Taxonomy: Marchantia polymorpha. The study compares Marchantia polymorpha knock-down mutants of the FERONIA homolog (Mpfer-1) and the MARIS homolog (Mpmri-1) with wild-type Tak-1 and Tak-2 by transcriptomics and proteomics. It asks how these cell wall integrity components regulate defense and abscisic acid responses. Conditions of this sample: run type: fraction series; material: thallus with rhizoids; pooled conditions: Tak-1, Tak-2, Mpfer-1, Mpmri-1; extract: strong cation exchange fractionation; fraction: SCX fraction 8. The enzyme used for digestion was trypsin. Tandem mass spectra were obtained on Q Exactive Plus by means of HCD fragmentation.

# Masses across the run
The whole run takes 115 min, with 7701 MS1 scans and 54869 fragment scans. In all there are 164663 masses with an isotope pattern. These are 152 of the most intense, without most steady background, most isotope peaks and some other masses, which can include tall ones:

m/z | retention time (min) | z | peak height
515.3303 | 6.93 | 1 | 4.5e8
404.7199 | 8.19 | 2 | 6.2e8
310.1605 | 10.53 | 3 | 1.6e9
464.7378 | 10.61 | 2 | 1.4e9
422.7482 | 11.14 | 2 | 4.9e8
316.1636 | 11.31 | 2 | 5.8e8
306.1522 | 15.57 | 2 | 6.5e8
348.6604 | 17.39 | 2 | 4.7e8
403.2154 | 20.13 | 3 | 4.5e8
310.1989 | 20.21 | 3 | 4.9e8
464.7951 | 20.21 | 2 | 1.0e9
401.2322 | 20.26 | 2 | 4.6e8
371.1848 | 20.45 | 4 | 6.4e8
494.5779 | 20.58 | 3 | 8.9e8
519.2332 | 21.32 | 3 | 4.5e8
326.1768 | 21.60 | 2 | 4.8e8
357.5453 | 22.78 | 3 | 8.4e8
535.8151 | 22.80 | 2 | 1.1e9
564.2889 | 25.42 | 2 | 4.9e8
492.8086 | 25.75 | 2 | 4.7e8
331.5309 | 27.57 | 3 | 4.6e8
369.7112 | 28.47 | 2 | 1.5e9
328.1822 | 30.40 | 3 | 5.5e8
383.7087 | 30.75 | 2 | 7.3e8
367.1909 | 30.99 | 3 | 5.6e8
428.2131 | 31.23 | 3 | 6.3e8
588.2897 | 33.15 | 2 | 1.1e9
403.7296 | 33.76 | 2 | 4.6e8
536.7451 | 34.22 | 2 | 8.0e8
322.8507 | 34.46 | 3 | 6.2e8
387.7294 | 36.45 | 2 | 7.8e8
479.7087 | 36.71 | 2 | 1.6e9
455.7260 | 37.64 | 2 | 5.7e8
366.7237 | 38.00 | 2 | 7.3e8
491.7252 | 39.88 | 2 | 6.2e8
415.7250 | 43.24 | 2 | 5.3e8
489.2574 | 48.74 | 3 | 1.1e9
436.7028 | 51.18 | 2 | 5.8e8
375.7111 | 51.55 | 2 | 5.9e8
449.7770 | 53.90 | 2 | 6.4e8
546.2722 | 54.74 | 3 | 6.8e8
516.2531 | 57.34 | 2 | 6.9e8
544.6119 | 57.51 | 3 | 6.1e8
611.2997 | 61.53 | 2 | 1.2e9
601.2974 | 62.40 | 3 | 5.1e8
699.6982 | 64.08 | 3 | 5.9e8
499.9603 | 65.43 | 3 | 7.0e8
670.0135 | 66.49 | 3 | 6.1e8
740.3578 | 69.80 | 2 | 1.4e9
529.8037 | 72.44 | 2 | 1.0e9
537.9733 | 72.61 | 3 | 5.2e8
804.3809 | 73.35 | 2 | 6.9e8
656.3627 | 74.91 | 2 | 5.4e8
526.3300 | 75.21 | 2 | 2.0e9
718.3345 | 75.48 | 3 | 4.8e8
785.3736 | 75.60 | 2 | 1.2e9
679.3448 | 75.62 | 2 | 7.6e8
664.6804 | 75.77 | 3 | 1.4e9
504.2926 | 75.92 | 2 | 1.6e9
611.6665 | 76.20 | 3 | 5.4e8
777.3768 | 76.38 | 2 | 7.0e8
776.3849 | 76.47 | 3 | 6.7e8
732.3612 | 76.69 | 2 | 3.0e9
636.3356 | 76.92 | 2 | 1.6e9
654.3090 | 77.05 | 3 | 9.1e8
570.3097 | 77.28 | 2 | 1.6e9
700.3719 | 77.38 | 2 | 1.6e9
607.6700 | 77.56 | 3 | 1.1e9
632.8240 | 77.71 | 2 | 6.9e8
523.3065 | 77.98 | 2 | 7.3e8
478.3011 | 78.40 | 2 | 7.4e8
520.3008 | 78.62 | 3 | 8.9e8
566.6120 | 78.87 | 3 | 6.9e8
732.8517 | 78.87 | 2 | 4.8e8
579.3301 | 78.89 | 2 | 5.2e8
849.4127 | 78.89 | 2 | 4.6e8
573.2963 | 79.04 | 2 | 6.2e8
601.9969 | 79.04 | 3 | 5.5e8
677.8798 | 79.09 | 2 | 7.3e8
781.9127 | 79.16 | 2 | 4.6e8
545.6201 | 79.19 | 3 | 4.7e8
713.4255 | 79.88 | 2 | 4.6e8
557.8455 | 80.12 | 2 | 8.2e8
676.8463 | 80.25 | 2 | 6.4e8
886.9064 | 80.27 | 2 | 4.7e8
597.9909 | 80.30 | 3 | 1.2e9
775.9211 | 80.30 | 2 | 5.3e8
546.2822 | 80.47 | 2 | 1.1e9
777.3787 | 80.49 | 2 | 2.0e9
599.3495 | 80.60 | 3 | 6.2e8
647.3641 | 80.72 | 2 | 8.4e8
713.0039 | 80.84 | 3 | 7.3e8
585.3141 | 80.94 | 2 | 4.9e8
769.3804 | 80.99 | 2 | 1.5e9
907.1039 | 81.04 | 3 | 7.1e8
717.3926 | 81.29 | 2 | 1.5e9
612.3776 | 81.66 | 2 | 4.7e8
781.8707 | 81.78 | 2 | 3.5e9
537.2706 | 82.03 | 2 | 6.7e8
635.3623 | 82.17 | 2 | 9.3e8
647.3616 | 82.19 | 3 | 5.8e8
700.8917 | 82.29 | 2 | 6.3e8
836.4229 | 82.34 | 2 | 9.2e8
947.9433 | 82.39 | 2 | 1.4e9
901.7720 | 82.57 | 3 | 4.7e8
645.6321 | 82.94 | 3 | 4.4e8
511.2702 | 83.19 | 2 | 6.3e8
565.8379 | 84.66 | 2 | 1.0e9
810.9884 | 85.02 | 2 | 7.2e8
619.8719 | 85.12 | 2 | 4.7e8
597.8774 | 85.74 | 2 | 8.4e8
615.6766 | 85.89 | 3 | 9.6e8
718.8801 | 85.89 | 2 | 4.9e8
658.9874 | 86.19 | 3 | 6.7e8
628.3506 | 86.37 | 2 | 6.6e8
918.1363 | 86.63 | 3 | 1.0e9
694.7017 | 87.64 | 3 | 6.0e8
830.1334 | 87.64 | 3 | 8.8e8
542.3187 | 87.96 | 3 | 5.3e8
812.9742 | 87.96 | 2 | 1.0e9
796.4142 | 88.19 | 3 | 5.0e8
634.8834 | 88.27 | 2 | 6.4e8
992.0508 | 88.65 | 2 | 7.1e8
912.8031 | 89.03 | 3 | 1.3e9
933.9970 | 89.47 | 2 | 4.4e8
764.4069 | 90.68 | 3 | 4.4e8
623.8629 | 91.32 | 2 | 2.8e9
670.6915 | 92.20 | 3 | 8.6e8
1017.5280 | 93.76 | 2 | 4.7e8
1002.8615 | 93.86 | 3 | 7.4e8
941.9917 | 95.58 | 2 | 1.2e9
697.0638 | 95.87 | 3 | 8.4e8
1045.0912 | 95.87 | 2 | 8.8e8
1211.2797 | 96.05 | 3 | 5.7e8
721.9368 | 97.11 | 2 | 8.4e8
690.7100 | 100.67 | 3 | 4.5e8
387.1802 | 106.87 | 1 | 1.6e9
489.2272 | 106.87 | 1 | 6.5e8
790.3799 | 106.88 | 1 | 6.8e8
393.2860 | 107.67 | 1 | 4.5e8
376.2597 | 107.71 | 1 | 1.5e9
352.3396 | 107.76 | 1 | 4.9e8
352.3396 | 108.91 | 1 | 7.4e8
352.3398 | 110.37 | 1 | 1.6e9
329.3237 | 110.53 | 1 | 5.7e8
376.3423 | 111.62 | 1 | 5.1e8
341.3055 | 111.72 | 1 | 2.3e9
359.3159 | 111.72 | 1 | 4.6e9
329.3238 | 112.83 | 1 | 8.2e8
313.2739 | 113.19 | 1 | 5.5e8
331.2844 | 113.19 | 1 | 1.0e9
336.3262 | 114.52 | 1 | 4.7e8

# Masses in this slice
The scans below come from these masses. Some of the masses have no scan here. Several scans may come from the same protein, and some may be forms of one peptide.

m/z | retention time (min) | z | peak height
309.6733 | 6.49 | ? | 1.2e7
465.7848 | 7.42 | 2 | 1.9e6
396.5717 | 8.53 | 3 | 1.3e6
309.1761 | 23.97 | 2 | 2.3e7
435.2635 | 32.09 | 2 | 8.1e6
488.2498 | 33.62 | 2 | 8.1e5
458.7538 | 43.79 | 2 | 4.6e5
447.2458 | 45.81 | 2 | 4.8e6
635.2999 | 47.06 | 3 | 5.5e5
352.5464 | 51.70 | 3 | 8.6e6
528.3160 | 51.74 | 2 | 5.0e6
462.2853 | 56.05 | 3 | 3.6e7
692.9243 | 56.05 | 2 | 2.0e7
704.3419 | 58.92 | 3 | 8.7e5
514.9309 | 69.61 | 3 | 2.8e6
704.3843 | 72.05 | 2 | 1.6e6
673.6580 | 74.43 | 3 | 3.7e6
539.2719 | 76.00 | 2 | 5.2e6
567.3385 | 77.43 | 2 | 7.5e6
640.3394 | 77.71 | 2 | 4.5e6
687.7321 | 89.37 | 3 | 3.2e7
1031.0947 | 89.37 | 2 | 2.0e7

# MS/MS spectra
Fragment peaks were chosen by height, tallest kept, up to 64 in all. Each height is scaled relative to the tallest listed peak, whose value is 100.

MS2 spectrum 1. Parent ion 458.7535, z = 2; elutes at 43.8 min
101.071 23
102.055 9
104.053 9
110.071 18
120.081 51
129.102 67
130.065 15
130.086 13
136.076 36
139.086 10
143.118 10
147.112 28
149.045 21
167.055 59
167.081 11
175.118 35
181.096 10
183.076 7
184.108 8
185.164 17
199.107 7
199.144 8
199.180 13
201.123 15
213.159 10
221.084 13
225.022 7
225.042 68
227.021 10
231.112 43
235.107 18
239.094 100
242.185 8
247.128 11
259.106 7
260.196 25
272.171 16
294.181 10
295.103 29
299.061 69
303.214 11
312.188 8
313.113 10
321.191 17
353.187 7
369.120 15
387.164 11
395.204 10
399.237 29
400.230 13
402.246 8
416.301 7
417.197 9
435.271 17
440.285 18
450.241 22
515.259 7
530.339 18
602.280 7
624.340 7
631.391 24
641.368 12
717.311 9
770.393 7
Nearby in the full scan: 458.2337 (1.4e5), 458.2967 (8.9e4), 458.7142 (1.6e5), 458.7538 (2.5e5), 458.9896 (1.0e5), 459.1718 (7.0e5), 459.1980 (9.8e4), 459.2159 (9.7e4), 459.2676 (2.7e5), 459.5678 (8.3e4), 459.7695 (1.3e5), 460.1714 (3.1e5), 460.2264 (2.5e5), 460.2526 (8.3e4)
Best match: (-17.03)-QFQNLRK
How sure: moderate
Protein: Large ribosomal subunit protein uL10c (AXG93_1544s1130, A0A176VQZ5), if the peptide is right
Peak assignments: 101.071: immonium Q; 120.081: immonium F; 129.102: y1-H2O; 130.086: y1-NH3; 147.112: y1; 231.112: a2; 259.106: b2; 303.214: y2; 321.191: y5-NH3(2+); 387.164: b3; 416.301: y3; 450.241: parent-NH3(2+); 530.339: y4; 641.368: y5-NH3; 770.393: b6

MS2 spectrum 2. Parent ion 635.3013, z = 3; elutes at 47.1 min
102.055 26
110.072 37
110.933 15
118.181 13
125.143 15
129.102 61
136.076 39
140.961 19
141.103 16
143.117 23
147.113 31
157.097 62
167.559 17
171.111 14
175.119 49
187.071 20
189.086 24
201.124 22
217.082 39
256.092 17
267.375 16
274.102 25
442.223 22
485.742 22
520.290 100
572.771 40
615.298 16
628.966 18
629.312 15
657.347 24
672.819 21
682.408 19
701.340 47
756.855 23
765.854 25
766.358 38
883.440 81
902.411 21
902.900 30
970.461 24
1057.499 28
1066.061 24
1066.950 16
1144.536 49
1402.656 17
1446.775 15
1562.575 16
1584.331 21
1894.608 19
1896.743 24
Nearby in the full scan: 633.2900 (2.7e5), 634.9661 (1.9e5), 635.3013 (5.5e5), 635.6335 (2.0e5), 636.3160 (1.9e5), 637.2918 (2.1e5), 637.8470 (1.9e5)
Best match: VGSEEGSISSSPEHPTFR via the M+1 peak
How sure: very strong
Protein: non-specific serine/threonine protein kinase (MARPO_0192s0004, A0A2R6W166)
Peak assignments: 102.055: immonium E; 110.072: immonium H; 129.102: a2; 157.097: b2; 175.119: y1; 187.071: int(EG); 189.086: int(SE-CO); 201.124: int(SI); 217.082: int(SE); 256.092: int(GSE-H2O); 274.102: int(GSE); 442.223: y7(2+); 485.742: y8(2+); 520.290: y4; 572.771: y10(2+); 628.966: parent-H2O(3+); 629.312: y11(2+); 657.347: y5; 672.819: y12(2+); 701.340: y13(2+); 756.855: y14-H2O(2+); 765.854: y14(2+); 766.358: y14(2+) isotope; 883.440: y7; 902.411: y17(2+); 970.461: y8; 1057.499: y9; 1144.536: y10

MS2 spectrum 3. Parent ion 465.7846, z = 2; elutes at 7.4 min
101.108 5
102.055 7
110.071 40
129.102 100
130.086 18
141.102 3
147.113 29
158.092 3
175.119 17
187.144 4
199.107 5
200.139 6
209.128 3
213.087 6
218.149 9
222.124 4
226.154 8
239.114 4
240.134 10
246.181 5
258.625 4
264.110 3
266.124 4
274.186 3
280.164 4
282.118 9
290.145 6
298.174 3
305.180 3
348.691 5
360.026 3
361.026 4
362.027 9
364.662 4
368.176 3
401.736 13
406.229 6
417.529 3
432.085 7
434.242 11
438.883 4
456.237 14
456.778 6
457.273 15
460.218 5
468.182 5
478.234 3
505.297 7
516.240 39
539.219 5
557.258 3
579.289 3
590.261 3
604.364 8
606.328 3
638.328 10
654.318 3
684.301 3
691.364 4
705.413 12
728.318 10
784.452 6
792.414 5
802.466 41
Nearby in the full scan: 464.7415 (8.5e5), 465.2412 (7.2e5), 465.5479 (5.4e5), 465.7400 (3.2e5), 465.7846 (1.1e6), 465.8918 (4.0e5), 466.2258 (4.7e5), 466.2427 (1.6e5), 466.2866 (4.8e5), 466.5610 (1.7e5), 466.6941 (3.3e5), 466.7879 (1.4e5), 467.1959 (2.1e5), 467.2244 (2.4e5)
Best match: KPTVVTSAK
How sure: very strong
Protein: dolichyl-diphosphooligosaccharide--protein glycotransferase (AXG93_684s1170, A0A176W6Z1)
Peak assignments: 101.108: a1; 129.102: y1-H2O; 130.086: y1-NH3; 147.113: y1; 200.139: y2-H2O; 209.128: b2-NH3; 218.149: y2; 226.154: b2; 280.164: int(PTV-H2O); 298.174: int(PTV); 305.180: y3; 401.736: y8(2+); 406.229: y4; 456.778: parent-H2O(2+); 457.273: parent-NH3(2+); 505.297: y5; 604.364: y6; 705.413: y7; 784.452: b8; 802.466: y8

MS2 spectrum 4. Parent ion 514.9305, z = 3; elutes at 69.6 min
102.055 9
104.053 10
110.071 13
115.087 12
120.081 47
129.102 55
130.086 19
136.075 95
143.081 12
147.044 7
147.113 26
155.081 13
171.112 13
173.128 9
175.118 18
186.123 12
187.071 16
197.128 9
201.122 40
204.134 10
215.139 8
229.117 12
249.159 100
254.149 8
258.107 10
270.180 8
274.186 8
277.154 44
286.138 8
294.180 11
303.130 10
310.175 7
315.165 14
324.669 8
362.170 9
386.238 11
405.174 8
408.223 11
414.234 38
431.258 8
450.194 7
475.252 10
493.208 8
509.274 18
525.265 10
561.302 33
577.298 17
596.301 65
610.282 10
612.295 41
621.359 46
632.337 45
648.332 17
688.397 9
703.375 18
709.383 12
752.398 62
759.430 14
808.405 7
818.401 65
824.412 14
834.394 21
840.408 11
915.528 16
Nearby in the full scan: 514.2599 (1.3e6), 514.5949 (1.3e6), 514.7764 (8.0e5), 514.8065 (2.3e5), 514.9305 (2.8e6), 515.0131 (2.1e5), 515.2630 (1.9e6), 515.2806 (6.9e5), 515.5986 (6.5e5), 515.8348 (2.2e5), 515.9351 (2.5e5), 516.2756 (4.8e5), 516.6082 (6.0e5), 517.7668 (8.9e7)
Best match: GPQKPGQMASPGLM(+15.99)K
How sure: weak
Close rivals: GPQKPGQM(+15.99)ASPGLMK - very weak
The fragments leave the site open.
Protein: Uncharacterized protein (MARPO_0055s0059, A0A2R6WVB3), if the peptide is right
Peak assignments, assuming the first: 104.053: immonium M; 129.102: y1-H2O; 130.086: y1-NH3; 147.113: y1; 155.081: b2; 324.669: y6(2+); 561.302: y5; 648.332: y6; 824.412: b8

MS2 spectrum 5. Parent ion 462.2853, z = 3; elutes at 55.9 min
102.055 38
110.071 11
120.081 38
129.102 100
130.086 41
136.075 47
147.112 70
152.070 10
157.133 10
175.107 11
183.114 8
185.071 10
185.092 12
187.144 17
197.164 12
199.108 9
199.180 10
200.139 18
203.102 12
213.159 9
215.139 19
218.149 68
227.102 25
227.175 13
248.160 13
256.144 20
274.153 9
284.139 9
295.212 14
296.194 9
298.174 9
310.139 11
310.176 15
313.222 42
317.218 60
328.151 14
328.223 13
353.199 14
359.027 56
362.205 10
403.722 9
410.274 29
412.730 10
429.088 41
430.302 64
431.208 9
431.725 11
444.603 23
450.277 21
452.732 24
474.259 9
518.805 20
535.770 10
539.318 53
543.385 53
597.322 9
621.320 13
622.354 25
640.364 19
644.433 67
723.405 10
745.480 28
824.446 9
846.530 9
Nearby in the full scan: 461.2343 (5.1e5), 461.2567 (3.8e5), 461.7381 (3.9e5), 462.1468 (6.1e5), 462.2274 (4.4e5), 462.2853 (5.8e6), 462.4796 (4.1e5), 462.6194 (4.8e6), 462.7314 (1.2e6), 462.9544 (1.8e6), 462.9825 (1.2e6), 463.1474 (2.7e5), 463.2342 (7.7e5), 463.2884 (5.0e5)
Best match: KALPETTTLIVAK
How sure: very strong
Protein: Large ribosomal subunit protein uL10c (AXG93_1544s1130, A0A176VQZ5)
Peak assignments: 102.055: immonium E; 129.102: y1-H2O; 130.086: y1-NH3; 147.112: y1; 175.107: int(TT-CO); 183.114: b2-NH3; 185.092: int(TT-H2O); 187.144: int(TL-CO); 199.108: int(PE-CO); 199.180: int(LI-CO); 200.139: b2; 203.102: int(TT); 213.159: int(IV); 215.139: int(TL); 218.149: y2; 227.102: int(PE); 227.175: int(LI); 295.212: b3-H2O; 296.194: b3-NH3; 310.139: int(PET-H2O); 313.222: b3; 317.218: y3; 328.151: int(PET); 328.223: int(TLI); 362.205: b7-H2O(2+); 410.274: b4; 412.730: b8-H2O(2+); 430.302: y4; 539.318: b5; 543.385: y5; 622.354: b6-H2O; 640.364: b6; 644.433: y6; 723.405: b7-H2O; 745.480: y7; 824.446: b8-H2O; 846.530: y8

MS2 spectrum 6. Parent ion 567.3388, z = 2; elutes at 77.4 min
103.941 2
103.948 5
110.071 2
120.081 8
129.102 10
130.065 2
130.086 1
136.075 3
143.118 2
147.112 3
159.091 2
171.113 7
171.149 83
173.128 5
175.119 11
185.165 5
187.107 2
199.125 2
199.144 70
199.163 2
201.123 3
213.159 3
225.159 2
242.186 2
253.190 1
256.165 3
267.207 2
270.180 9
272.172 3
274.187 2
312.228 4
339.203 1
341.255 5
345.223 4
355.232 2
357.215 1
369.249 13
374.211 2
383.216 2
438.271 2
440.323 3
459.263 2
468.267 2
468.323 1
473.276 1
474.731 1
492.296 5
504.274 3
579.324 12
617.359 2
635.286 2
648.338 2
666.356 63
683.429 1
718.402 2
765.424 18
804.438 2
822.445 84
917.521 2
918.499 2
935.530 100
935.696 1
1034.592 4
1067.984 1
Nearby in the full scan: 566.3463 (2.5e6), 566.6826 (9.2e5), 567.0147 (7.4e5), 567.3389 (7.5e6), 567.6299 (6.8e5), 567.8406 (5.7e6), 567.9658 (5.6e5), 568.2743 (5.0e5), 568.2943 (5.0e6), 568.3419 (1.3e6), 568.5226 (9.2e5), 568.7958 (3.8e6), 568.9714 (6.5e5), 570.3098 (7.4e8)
Best match: VVLGVSSFAVR
How sure: very strong
Protein: Uncharacterized protein (AXG93_3384s1200, A0A176WHL7)
Peak assignments: 120.081: immonium F; 143.118: int(LG-CO); 171.113: int(LG); 171.149: a2; 175.119: y1; 185.165: int(VL-CO); 187.107: int(VS); 199.144: b2; 213.159: int(VL); 270.180: int(VLG); 274.187: y2; 312.228: b3; 341.255: a4; 345.223: y3; 357.215: int(LGVS); 369.249: b4; 374.211: y7-H2O(2+); 383.216: y7(2+); 459.263: y9-H2O(2+); 468.267: y9(2+); 492.296: y4; 579.324: y5; 666.356: y6; 765.424: y7; 804.438: y8-H2O; 822.445: y8; 917.521: y9-H2O; 918.499: y9-NH3; 935.530: y9; 1034.592: y10

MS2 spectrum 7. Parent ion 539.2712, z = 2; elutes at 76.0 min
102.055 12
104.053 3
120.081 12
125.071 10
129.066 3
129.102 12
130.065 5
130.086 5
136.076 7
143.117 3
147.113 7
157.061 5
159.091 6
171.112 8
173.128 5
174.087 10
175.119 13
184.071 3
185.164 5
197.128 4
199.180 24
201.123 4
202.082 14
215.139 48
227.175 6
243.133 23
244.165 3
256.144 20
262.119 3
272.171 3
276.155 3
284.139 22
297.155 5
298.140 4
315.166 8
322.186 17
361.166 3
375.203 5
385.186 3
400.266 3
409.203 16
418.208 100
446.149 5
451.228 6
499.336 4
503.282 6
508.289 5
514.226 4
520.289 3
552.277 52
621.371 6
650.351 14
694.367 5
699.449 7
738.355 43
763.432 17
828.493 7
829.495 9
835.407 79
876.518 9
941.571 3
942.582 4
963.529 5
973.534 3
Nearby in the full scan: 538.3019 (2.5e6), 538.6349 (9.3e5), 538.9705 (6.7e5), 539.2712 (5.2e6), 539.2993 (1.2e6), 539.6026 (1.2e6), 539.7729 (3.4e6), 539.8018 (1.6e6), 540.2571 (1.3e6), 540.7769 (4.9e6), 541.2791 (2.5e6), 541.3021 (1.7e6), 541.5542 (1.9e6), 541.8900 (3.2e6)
Best match: LEPWTEFR
How sure: strong
Protein: RNA helicase (AXG93_4085s1010, A0A176WHG4)
Peak assignments: 102.055: immonium E; 120.081: immonium F; 159.091: immonium W; 175.119: y1; 215.139: a2; 243.133: b2; 256.144: int(PW-CO); 284.139: int(PW); 322.186: y2; 361.166: y5-NH3(2+); 385.186: int(PWT); 409.203: y6-H2O(2+); 418.208: y6(2+); 451.228: y3; 514.226: int(EPWT); 552.277: y4; 738.355: y5; 835.407: y6

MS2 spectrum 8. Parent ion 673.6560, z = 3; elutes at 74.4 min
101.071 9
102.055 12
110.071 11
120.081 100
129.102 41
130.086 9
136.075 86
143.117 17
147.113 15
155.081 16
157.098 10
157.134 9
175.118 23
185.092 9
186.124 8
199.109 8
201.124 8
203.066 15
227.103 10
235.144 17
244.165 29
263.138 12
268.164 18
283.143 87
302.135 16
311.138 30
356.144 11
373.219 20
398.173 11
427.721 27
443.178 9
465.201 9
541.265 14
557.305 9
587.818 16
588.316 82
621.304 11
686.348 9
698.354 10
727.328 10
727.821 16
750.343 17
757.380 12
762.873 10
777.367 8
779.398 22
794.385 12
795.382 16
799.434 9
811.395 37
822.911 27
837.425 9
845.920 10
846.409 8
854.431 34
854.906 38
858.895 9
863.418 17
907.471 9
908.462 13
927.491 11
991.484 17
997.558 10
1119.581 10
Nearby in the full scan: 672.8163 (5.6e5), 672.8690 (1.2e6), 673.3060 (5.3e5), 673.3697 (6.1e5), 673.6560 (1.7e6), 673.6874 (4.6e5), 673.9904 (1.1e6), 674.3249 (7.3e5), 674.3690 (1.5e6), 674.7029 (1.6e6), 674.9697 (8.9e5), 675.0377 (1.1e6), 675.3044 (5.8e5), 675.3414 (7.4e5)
Best match: FYSPEEFKQLETM(+15.99)PTR
How sure: very strong
Protein: Large ribosomal subunit protein uL10c (AXG93_1544s1130, A0A176VQZ5)
Peak assignments: 101.071: immonium Q; 102.055: immonium E; 120.081: immonium F; 136.075: immonium Y; 157.098: int(SP-CO); 175.118: y1; 185.092: int(SP); 199.109: int(PT); 227.103: int(PE); 283.143: a2; 311.138: b2; 356.144: int(PEE); 373.219: y3; 398.173: b3; 443.178: int(SPEE); 541.265: y13(3+); 557.305: y5-CH4SO; 621.304: y5; 686.348: y6-CH4SO; 698.354: y11(2+); 750.343: y6; 762.873: y12(2+); 779.398: y13-CH4SO(2+); 799.434: y7-CH4SO; 811.395: y13(2+); 822.911: y14-CH4SO(2+); 846.409: y7-NH3; 854.906: y14(2+); 863.418: y7; 927.491: y8-CH4SO; 991.484: y8; 1119.581: y9

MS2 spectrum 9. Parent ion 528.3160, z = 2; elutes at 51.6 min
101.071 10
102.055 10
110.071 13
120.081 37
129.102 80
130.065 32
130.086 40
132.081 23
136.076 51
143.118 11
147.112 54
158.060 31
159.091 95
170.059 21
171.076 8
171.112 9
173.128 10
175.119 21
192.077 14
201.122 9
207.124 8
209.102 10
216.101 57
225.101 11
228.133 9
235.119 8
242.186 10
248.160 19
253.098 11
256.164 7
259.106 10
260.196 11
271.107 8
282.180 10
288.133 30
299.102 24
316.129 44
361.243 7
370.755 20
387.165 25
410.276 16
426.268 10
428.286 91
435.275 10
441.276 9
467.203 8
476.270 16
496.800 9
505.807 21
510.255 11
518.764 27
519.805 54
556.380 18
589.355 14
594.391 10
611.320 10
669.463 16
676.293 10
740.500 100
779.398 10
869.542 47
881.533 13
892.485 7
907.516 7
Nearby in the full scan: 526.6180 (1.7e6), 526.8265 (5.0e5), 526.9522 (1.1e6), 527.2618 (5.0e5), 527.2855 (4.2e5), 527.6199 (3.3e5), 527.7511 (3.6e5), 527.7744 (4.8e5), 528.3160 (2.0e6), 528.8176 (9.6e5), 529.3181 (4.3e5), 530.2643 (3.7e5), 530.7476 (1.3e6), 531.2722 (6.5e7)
Best match: WEALKPALK
How sure: very strong
Protein: Large ribosomal subunit protein uL10c (AXG93_1544s1130, A0A176VQZ5)
Peak assignments: 102.055: immonium E; 129.102: y1-H2O; 130.086: y1-NH3; 147.112: y1; 159.091: immonium W; 242.186: y2-H2O; 260.196: y2; 282.180: int(PAL); 288.133: a2; 316.129: b2; 370.755: y7(2+); 387.165: b3; 410.276: y4-H2O; 426.268: y8-H2O(2+); 428.286: y4; 435.275: y8(2+); 519.805: parent-NH3(2+); 556.380: y5; 611.320: b5-NH3; 669.463: y6; 740.500: y7; 869.542: y8; 892.485: b8-NH3

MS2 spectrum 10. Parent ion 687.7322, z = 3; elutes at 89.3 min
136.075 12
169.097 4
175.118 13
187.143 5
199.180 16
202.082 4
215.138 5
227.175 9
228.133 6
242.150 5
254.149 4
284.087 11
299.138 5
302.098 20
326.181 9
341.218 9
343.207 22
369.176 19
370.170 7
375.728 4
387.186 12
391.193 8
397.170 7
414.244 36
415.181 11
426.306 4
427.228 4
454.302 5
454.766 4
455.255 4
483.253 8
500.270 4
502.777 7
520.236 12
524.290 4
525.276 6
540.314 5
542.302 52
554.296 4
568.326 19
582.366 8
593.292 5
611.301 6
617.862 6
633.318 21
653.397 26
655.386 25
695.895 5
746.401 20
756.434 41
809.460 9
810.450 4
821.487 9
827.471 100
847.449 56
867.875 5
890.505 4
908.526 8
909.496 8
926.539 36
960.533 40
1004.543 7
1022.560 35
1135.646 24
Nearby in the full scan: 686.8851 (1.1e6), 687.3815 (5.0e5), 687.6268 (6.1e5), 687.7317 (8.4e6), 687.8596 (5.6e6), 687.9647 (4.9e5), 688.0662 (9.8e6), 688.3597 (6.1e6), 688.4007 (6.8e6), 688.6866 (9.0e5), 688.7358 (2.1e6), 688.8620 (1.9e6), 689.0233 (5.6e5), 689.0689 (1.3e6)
Best match: LLGGLQAPASNLVATLQAPAR
How sure: very strong
Protein: Large ribosomal subunit protein uL10c (AXG93_1544s1130, A0A176VQZ5)
Peak assignments: 169.097: int(AP); 175.118: y1; 187.143: int(TL-CO); 199.180: a2; 202.082: int(SN); 215.138: int(TL); 227.175: b2; 228.133: int(NL); 242.150: int(LQ); 326.181: y3-NH3; 341.218: b4; 343.207: y3; 370.170: int(PASN); 414.244: y4; 426.306: a5; 454.302: b5; 454.766: y9-H2O(2+); 455.255: y9-NH3(2+); 483.253: int(PASNL); 525.276: y5-NH3; 542.302: y5; 568.326: y11-H2O(2+); 653.397: b7; 655.386: y6; 695.895: y14-H2O(2+); 756.434: y7; 809.460: y8-H2O; 810.450: y8-NH3; 821.487: b9; 827.471: y8; 890.505: b10-H2O; 908.526: b10; 909.496: y19-NH3(2+); 926.539: y9; 1004.543: b11-H2O; 1022.560: b11; 1135.646: b12
Likely interfering peptide: EGDILTLLESER, charge 2, m/z 687.86; its peaks: 302.098: b3; 391.193: y3; 415.181: b4; 520.236: y4; 633.318: y5; 746.401: y6; 847.449: y7; 960.533: y8

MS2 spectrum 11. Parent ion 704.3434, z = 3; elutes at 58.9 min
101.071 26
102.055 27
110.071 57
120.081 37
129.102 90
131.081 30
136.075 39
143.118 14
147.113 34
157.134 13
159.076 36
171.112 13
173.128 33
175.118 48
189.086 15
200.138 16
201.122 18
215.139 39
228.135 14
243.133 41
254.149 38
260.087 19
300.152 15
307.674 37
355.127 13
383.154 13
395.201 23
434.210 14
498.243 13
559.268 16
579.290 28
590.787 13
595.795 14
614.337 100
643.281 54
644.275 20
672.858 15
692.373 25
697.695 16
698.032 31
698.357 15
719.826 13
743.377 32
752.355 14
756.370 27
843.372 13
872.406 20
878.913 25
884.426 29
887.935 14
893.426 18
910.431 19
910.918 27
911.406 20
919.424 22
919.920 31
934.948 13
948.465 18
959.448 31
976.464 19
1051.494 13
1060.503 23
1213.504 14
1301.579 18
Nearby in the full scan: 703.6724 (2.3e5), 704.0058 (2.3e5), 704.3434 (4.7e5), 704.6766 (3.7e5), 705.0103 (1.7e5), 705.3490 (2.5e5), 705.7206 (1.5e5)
Best match: LETGQHLNSATSEEPGWVR
How sure: strong
Protein: non-specific serine/threonine protein kinase (MARPO_0192s0004, A0A2R6W166)
Peak assignments: 101.071: immonium Q; 102.055: immonium E; 110.071: immonium H; 175.118: y1; 215.139: a2; 243.133: b2; 307.674: y5(2+); 614.337: y5; 743.377: y6; 884.426: y16(2+); 910.431: b17-H2O(2+); 910.918: b17-NH3(2+); 919.424: b17(2+); 919.920: b17(2+) isotope; 934.948: y17(2+); 959.448: y8; 1060.503: y9

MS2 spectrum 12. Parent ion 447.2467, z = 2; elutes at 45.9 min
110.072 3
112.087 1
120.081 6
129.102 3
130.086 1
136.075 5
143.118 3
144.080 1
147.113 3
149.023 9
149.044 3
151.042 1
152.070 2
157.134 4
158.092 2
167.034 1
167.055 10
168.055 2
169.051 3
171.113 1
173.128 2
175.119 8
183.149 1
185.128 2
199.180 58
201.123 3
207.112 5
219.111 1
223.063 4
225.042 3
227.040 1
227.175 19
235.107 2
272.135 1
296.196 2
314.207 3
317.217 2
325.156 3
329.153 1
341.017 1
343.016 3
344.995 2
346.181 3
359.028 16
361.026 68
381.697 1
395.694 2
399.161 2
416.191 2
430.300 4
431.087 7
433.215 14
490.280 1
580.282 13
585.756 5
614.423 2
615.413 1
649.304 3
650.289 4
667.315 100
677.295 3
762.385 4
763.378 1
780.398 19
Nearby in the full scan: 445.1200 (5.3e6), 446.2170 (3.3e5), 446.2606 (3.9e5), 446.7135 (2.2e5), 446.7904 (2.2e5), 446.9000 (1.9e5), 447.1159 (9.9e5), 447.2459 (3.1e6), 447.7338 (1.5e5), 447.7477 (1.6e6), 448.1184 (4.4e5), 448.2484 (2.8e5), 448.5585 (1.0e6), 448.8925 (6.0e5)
Best match: ILSFSGNR
How sure: very strong
Protein: Uncharacterized protein (AXG93_1864s1120, A0A176WR33)
Peak assignments: 112.087: immonium R-NH3; 120.081: immonium F; 158.092: y1-NH3; 173.128: int(LS-CO); 175.119: y1; 199.180: a2; 201.123: int(LS); 207.112: int(SF-CO); 227.175: b2; 235.107: int(SF); 272.135: y2-NH3; 296.196: b3-H2O; 314.207: b3; 325.156: y6-H2O(2+); 329.153: y3-NH3; 346.181: y3; 381.697: y7-H2O(2+); 416.191: y4-NH3; 433.215: y4; 580.282: y5; 649.304: y6-H2O; 650.289: y6-NH3; 667.315: y6; 762.385: y7-H2O; 763.378: y7-NH3; 780.398: y7

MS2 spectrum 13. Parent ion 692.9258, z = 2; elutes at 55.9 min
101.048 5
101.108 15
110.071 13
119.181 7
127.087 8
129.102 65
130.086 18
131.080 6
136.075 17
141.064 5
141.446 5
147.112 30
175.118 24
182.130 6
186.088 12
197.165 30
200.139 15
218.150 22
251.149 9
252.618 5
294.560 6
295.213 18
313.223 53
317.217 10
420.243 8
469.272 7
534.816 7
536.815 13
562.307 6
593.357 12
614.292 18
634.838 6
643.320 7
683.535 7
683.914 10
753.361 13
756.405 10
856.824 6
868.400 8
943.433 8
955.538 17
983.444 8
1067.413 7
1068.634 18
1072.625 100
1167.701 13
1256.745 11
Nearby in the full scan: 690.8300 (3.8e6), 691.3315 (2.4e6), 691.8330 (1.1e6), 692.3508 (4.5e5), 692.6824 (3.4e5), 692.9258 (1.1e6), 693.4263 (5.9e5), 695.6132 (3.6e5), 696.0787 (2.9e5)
Same neutral mass as scan 5, in a different charge state and at about the same time. Shared peaks include that scan's b2, b3, y1, y2 and y3.
Best match: KALPETTTLIVAK
How sure: very strong
Protein: Large ribosomal subunit protein uL10c (AXG93_1544s1130, A0A176VQZ5)
Peak assignments: 101.108: a1; 129.102: y1-H2O; 130.086: y1-NH3; 147.112: y1; 182.130: b2-H2O; 200.139: b2; 218.150: y2; 295.213: b3-H2O; 313.223: b3; 317.217: y3; 469.272: b9-H2O(2+); 534.816: b10(2+); 536.815: y10(2+); 593.357: y11(2+); 683.914: parent-H2O(2+); 955.538: b9; 1068.634: b10; 1072.625: y10; 1167.701: b11; 1256.745: y12

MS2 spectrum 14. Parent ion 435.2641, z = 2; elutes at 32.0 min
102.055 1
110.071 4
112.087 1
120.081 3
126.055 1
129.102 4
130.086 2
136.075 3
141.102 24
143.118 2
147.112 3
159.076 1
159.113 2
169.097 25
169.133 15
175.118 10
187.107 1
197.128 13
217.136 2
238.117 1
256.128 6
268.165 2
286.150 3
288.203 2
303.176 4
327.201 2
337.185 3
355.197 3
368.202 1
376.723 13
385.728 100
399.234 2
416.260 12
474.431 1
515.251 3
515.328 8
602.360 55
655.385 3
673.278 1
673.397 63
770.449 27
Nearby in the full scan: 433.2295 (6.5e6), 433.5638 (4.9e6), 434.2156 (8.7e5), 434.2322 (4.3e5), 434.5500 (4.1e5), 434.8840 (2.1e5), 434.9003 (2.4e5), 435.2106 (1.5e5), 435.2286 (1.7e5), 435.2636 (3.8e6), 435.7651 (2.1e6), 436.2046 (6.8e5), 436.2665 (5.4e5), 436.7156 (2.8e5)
Best match: VPASVIQR
How sure: very strong
Protein: Uncharacterized protein (AXG93_3384s1200, A0A176WHL7)
Peak assignments: 112.087: immonium R-NH3; 141.102: int(PA-CO); 159.076: int(AS); 159.113: int(SV-CO); 169.097: int(PA); 169.133: a2; 175.118: y1; 187.107: int(SV); 197.128: b2; 238.117: int(PAS-H2O); 256.128: int(PAS); 268.165: b3; 286.150: y2-NH3; 303.176: y2; 327.201: a4; 337.185: b4-H2O; 355.197: b4; 376.723: y7-H2O(2+); 385.728: y7(2+); 399.234: y3-NH3; 416.260: y3; 515.328: y4; 602.360: y5; 655.385: y6-H2O; 673.397: y6; 770.449: y7

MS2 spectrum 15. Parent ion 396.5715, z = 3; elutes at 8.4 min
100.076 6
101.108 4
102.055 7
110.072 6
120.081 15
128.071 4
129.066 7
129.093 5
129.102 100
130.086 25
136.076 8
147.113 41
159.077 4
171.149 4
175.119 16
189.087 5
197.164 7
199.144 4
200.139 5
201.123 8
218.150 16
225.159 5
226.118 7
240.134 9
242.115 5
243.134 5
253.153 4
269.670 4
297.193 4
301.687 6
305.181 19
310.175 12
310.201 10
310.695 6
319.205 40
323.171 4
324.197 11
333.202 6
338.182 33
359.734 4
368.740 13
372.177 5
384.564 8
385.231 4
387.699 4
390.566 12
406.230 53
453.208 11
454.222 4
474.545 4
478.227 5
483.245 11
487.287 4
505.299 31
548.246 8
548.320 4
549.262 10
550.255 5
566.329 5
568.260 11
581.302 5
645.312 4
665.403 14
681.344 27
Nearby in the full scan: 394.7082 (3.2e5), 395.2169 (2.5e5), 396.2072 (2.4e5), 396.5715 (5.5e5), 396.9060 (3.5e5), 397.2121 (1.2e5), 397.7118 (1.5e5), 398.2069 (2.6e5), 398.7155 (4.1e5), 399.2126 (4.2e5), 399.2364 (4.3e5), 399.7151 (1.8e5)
Compared with scan 3, the neutral mass is about 257.14 Da heavier. The peaks in common include scan 3's y1, y2, y3, y4 and y5.
Best match: EKKPTVVTSAK
How sure: strong
Protein: dolichyl-diphosphooligosaccharide--protein glycotransferase (AXG93_684s1170, A0A176W6Z1)
Peak assignments: 101.108: immonium K; 102.055: a1; 129.102: y1-H2O; 130.086: y1-NH3; 147.113: y1; 200.139: y2-H2O; 201.123: y2-NH3; 218.150: y2; 240.134: b2-H2O; 253.153: y5(2+); 305.181: y3; 333.202: b6-H2O(2+); 390.566: parent-H2O(3+); 406.230: y4; 487.287: y5-H2O; 505.299: y5; 566.329: b5-H2O; 665.403: b6-H2O

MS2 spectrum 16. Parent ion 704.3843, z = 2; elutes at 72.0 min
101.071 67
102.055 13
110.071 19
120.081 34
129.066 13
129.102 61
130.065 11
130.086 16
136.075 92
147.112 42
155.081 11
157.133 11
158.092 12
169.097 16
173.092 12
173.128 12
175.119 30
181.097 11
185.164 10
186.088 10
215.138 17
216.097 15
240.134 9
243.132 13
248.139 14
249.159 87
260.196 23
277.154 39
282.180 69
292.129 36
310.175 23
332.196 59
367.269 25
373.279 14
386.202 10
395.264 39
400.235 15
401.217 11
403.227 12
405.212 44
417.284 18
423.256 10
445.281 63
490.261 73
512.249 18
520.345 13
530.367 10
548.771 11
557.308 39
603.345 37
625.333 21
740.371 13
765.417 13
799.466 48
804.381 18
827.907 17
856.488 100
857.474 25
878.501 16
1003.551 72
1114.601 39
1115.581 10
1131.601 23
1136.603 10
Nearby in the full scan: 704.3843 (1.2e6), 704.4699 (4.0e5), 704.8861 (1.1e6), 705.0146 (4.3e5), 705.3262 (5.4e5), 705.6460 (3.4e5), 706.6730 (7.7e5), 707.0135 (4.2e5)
Best match: IYQFGPVISQQK
How sure: very strong
Protein: RNA helicase (AXG93_4085s1010, A0A176WHG4)
Peak assignments: 101.071: immonium Q; 120.081: immonium F; 129.102: y1-H2O; 130.086: y1-NH3; 136.075: immonium Y; 147.112: y1; 155.081: int(GP); 216.097: int(SQ); 249.159: a2; 277.154: b2; 292.129: int(YQ); 386.202: y3-NH3; 400.235: y7(2+); 401.217: int(FGPV); 403.227: y3; 405.212: b3; 490.261: y4; 557.308: y10-H2O(2+); 603.345: y5; 799.466: y7; 856.488: y8; 1003.551: y9; 1114.601: y10-NH3; 1115.581: b10-H2O; 1131.601: y10

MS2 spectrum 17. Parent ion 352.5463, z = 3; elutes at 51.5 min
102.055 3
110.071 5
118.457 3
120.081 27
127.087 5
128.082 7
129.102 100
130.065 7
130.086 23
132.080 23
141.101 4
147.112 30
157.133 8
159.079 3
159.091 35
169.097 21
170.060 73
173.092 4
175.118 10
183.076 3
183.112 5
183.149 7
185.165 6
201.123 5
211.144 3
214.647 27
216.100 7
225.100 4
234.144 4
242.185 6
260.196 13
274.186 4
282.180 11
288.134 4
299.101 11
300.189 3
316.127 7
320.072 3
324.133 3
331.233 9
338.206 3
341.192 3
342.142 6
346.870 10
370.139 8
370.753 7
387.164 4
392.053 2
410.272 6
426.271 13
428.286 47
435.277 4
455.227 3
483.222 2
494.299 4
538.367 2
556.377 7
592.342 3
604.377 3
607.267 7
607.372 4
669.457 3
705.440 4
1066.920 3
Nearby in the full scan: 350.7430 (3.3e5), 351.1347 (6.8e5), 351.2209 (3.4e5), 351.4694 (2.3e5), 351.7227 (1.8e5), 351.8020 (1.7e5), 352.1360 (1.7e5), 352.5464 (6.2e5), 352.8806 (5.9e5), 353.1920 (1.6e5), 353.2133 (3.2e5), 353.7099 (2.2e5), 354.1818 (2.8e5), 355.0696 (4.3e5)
Same neutral mass as scan 9, in a different charge state and at about the same time. Shared peaks include scan 9's b3, y1, y2, y4, y5, y6, y7(2+) and y8(2+).
Best match: WEALKPALK
How sure: very strong
Protein: Large ribosomal subunit protein uL10c (AXG93_1544s1130, A0A176VQZ5)
Peak assignments: 102.055: immonium E; 129.102: y1-H2O; 130.086: y1-NH3; 147.112: y1; 159.091: immonium W; 214.647: y4(2+); 242.185: y2-H2O; 260.196: y2; 282.180: int(PAL); 288.134: a2; 316.127: b2; 331.233: y3; 346.870: parent-NH3(3+); 370.753: y7(2+); 387.164: b3; 410.272: y4-H2O; 426.271: y8-H2O(2+); 428.286: y4; 435.277: y8(2+); 556.377: y5; 669.457: y6

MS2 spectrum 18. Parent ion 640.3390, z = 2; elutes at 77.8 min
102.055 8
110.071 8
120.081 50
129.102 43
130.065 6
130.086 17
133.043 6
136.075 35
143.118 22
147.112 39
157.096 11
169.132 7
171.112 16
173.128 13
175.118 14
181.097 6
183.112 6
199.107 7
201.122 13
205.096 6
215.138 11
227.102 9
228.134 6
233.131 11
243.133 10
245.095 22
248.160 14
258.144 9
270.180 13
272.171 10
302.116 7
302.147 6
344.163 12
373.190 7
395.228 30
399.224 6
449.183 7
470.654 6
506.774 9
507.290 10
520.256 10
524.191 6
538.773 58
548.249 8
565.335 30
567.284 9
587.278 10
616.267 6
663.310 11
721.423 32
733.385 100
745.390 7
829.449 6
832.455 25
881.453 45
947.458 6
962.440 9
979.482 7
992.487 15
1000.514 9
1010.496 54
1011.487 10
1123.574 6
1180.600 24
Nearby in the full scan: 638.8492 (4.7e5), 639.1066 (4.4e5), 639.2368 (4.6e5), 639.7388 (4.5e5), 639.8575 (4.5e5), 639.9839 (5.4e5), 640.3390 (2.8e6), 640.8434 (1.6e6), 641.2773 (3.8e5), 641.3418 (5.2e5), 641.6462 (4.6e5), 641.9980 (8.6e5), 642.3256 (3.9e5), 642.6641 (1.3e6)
Best match: VGIEC(+57.02)GVGIFTK
How sure: very strong
Protein: Uncharacterized protein (AXG93_3384s1200, A0A176WHL7)
Peak assignments: 102.055: immonium E; 120.081: immonium F; 129.102: a2; 130.086: y1-NH3; 133.043: immonium C(cam); 143.118: int(GI-CO); 147.112: y1; 157.096: b2; 171.112: int(GI); 215.138: int(IE-CO); 243.133: int(IE); 248.160: y2; 270.180: b3; 395.228: y3; 399.224: b4; 565.335: y5; 721.423: y7; 881.453: y8; 992.487: y9-H2O; 1010.496: y9; 1123.574: y10; 1180.600: y11
Likely interfering peptide: FGPM(+15.99)VPEGGFVK, charge 2, m/z 640.82; its peaks: 205.096: b2; 302.147: b3; 449.183: b4; 507.290: y5; 548.249: b5; 733.385: y7; 832.455: y8

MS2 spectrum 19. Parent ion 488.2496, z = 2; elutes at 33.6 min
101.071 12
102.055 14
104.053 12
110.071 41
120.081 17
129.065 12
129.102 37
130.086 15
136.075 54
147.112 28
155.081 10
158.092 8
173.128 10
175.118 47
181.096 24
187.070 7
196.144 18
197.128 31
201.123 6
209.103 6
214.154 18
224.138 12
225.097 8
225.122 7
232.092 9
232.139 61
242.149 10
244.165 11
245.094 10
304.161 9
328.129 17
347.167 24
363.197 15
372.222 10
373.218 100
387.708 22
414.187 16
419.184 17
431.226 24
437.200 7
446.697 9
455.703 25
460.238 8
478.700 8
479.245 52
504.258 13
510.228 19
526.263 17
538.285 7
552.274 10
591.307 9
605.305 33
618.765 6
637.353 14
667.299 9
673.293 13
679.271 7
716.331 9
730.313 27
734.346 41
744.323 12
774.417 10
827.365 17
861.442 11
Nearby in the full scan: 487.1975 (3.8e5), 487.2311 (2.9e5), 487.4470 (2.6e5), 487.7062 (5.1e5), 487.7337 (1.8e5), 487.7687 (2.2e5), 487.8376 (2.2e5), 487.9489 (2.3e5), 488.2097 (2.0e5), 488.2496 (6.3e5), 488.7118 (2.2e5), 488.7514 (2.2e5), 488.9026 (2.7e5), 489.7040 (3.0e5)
Best match: QLETMPTR
How sure: very strong
Protein: Large ribosomal subunit protein uL10c (AXG93_1544s1130, A0A176VQZ5)
Peak assignments: 101.071: a1; 102.055: immonium E; 104.053: immonium M; 158.092: y1-NH3; 175.118: y1; 214.154: a2; 224.138: b2-H2O; 225.122: b2-NH3; 242.149: b2; 373.218: y3; 479.245: parent-H2O(2+); 504.258: y4; 605.305: y5; 716.331: y6-H2O; 734.346: y6
Likely interfering peptide: M(+15.99)PGYYDGR, charge 2, m/z 487.70; its peaks: 232.139: y2; 245.094: b2; 347.167: y3; 510.228: y4; 673.293: y5; 730.313: y6; 827.365: y7

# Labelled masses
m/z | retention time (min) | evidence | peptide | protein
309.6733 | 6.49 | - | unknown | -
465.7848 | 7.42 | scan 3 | KPTVVTSAK | dolichyl-diphosphooligosaccharide--protein glycotransferase (A0A176W6Z1)
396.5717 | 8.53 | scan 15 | EKKPTVVTSAK | dolichyl-diphosphooligosaccharide--protein glycotransferase (A0A176W6Z1)
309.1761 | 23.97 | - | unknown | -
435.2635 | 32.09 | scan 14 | VPASVIQR | Uncharacterized protein (A0A176WHL7)
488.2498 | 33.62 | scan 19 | QLETMPTR | Large ribosomal subunit protein uL10c (A0A176VQZ5)
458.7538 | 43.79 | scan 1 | (-17.03)-QFQNLRK (uncertain) | Large ribosomal subunit protein uL10c (A0A176VQZ5), if the peptide is right
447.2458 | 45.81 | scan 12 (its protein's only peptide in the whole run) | ILSFSGNR | Uncharacterized protein (A0A176WR33) (rests on one peptide)
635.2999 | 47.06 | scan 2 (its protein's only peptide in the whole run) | VGSEEGSISSSPEHPTFR via the M+1 peak | non-specific serine/threonine protein kinase (A0A2R6W166) (rests on one peptide)
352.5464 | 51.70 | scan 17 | WEALKPALK | Large ribosomal subunit protein uL10c (A0A176VQZ5)
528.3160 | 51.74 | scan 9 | WEALKPALK | Large ribosomal subunit protein uL10c (A0A176VQZ5)
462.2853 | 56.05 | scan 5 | KALPETTTLIVAK | Large ribosomal subunit protein uL10c (A0A176VQZ5)
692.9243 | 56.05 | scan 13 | KALPETTTLIVAK | Large ribosomal subunit protein uL10c (A0A176VQZ5)
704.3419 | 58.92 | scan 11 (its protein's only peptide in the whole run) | LETGQHLNSATSEEPGWVR | non-specific serine/threonine protein kinase (A0A2R6W166) (rests on one peptide)
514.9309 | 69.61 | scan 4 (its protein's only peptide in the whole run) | GPQKPGQMASPGLM(+15.99)K (uncertain) | Uncharacterized protein (A0A2R6WVB3), if the peptide is right (rests on one peptide)
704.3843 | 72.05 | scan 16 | IYQFGPVISQQK | RNA helicase (A0A176WHG4)
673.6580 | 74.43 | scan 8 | FYSPEEFKQLETM(+15.99)PTR | Large ribosomal subunit protein uL10c (A0A176VQZ5)
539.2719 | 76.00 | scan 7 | LEPWTEFR | RNA helicase (A0A176WHG4)
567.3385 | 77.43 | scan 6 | VVLGVSSFAVR | Uncharacterized protein (A0A176WHL7)
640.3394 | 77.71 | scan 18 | VGIEC(+57.02)GVGIFTK | Uncharacterized protein (A0A176WHL7)
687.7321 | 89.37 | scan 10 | LLGGLQAPASNLVATLQAPAR | Large ribosomal subunit protein uL10c (A0A176VQZ5)
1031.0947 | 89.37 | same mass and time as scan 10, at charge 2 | LLGGLQAPASNLVATLQAPAR | Large ribosomal subunit protein uL10c (A0A176VQZ5)

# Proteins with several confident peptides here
- Scans 2 and 11: 2 peptides of non-specific serine/threonine protein kinase (MARPO_0192s0004, A0A2R6W166). These scans cover residues 132-150 and 575-592 of its 1083 residues.
- Scans 3 and 15: 2 peptides of dolichyl-diphosphooligosaccharide--protein glycotransferase (AXG93_684s1170, A0A176W6Z1). These scans cover residues 473-483 of its 706 residues.
- Scans 5, 8, 9, 10, 13, 17 and 19: 5 peptides of Large ribosomal subunit protein uL10c (AXG93_1544s1130, A0A176VQZ5). These scans cover residues 105-117, 130-138, 181-196 and 203-223 of its 382 residues. Scan 1 may belong here too.
- Scans 6, 14 and 18: 3 peptides of Uncharacterized protein (AXG93_3384s1200, A0A176WHL7). These scans cover residues 164-171, 204-215 and 453-463 of its 489 residues.
- Scans 7 and 16: 2 peptides of RNA helicase (AXG93_4085s1010, A0A176WHG4). These scans cover residues 315-334 of its 627 residues.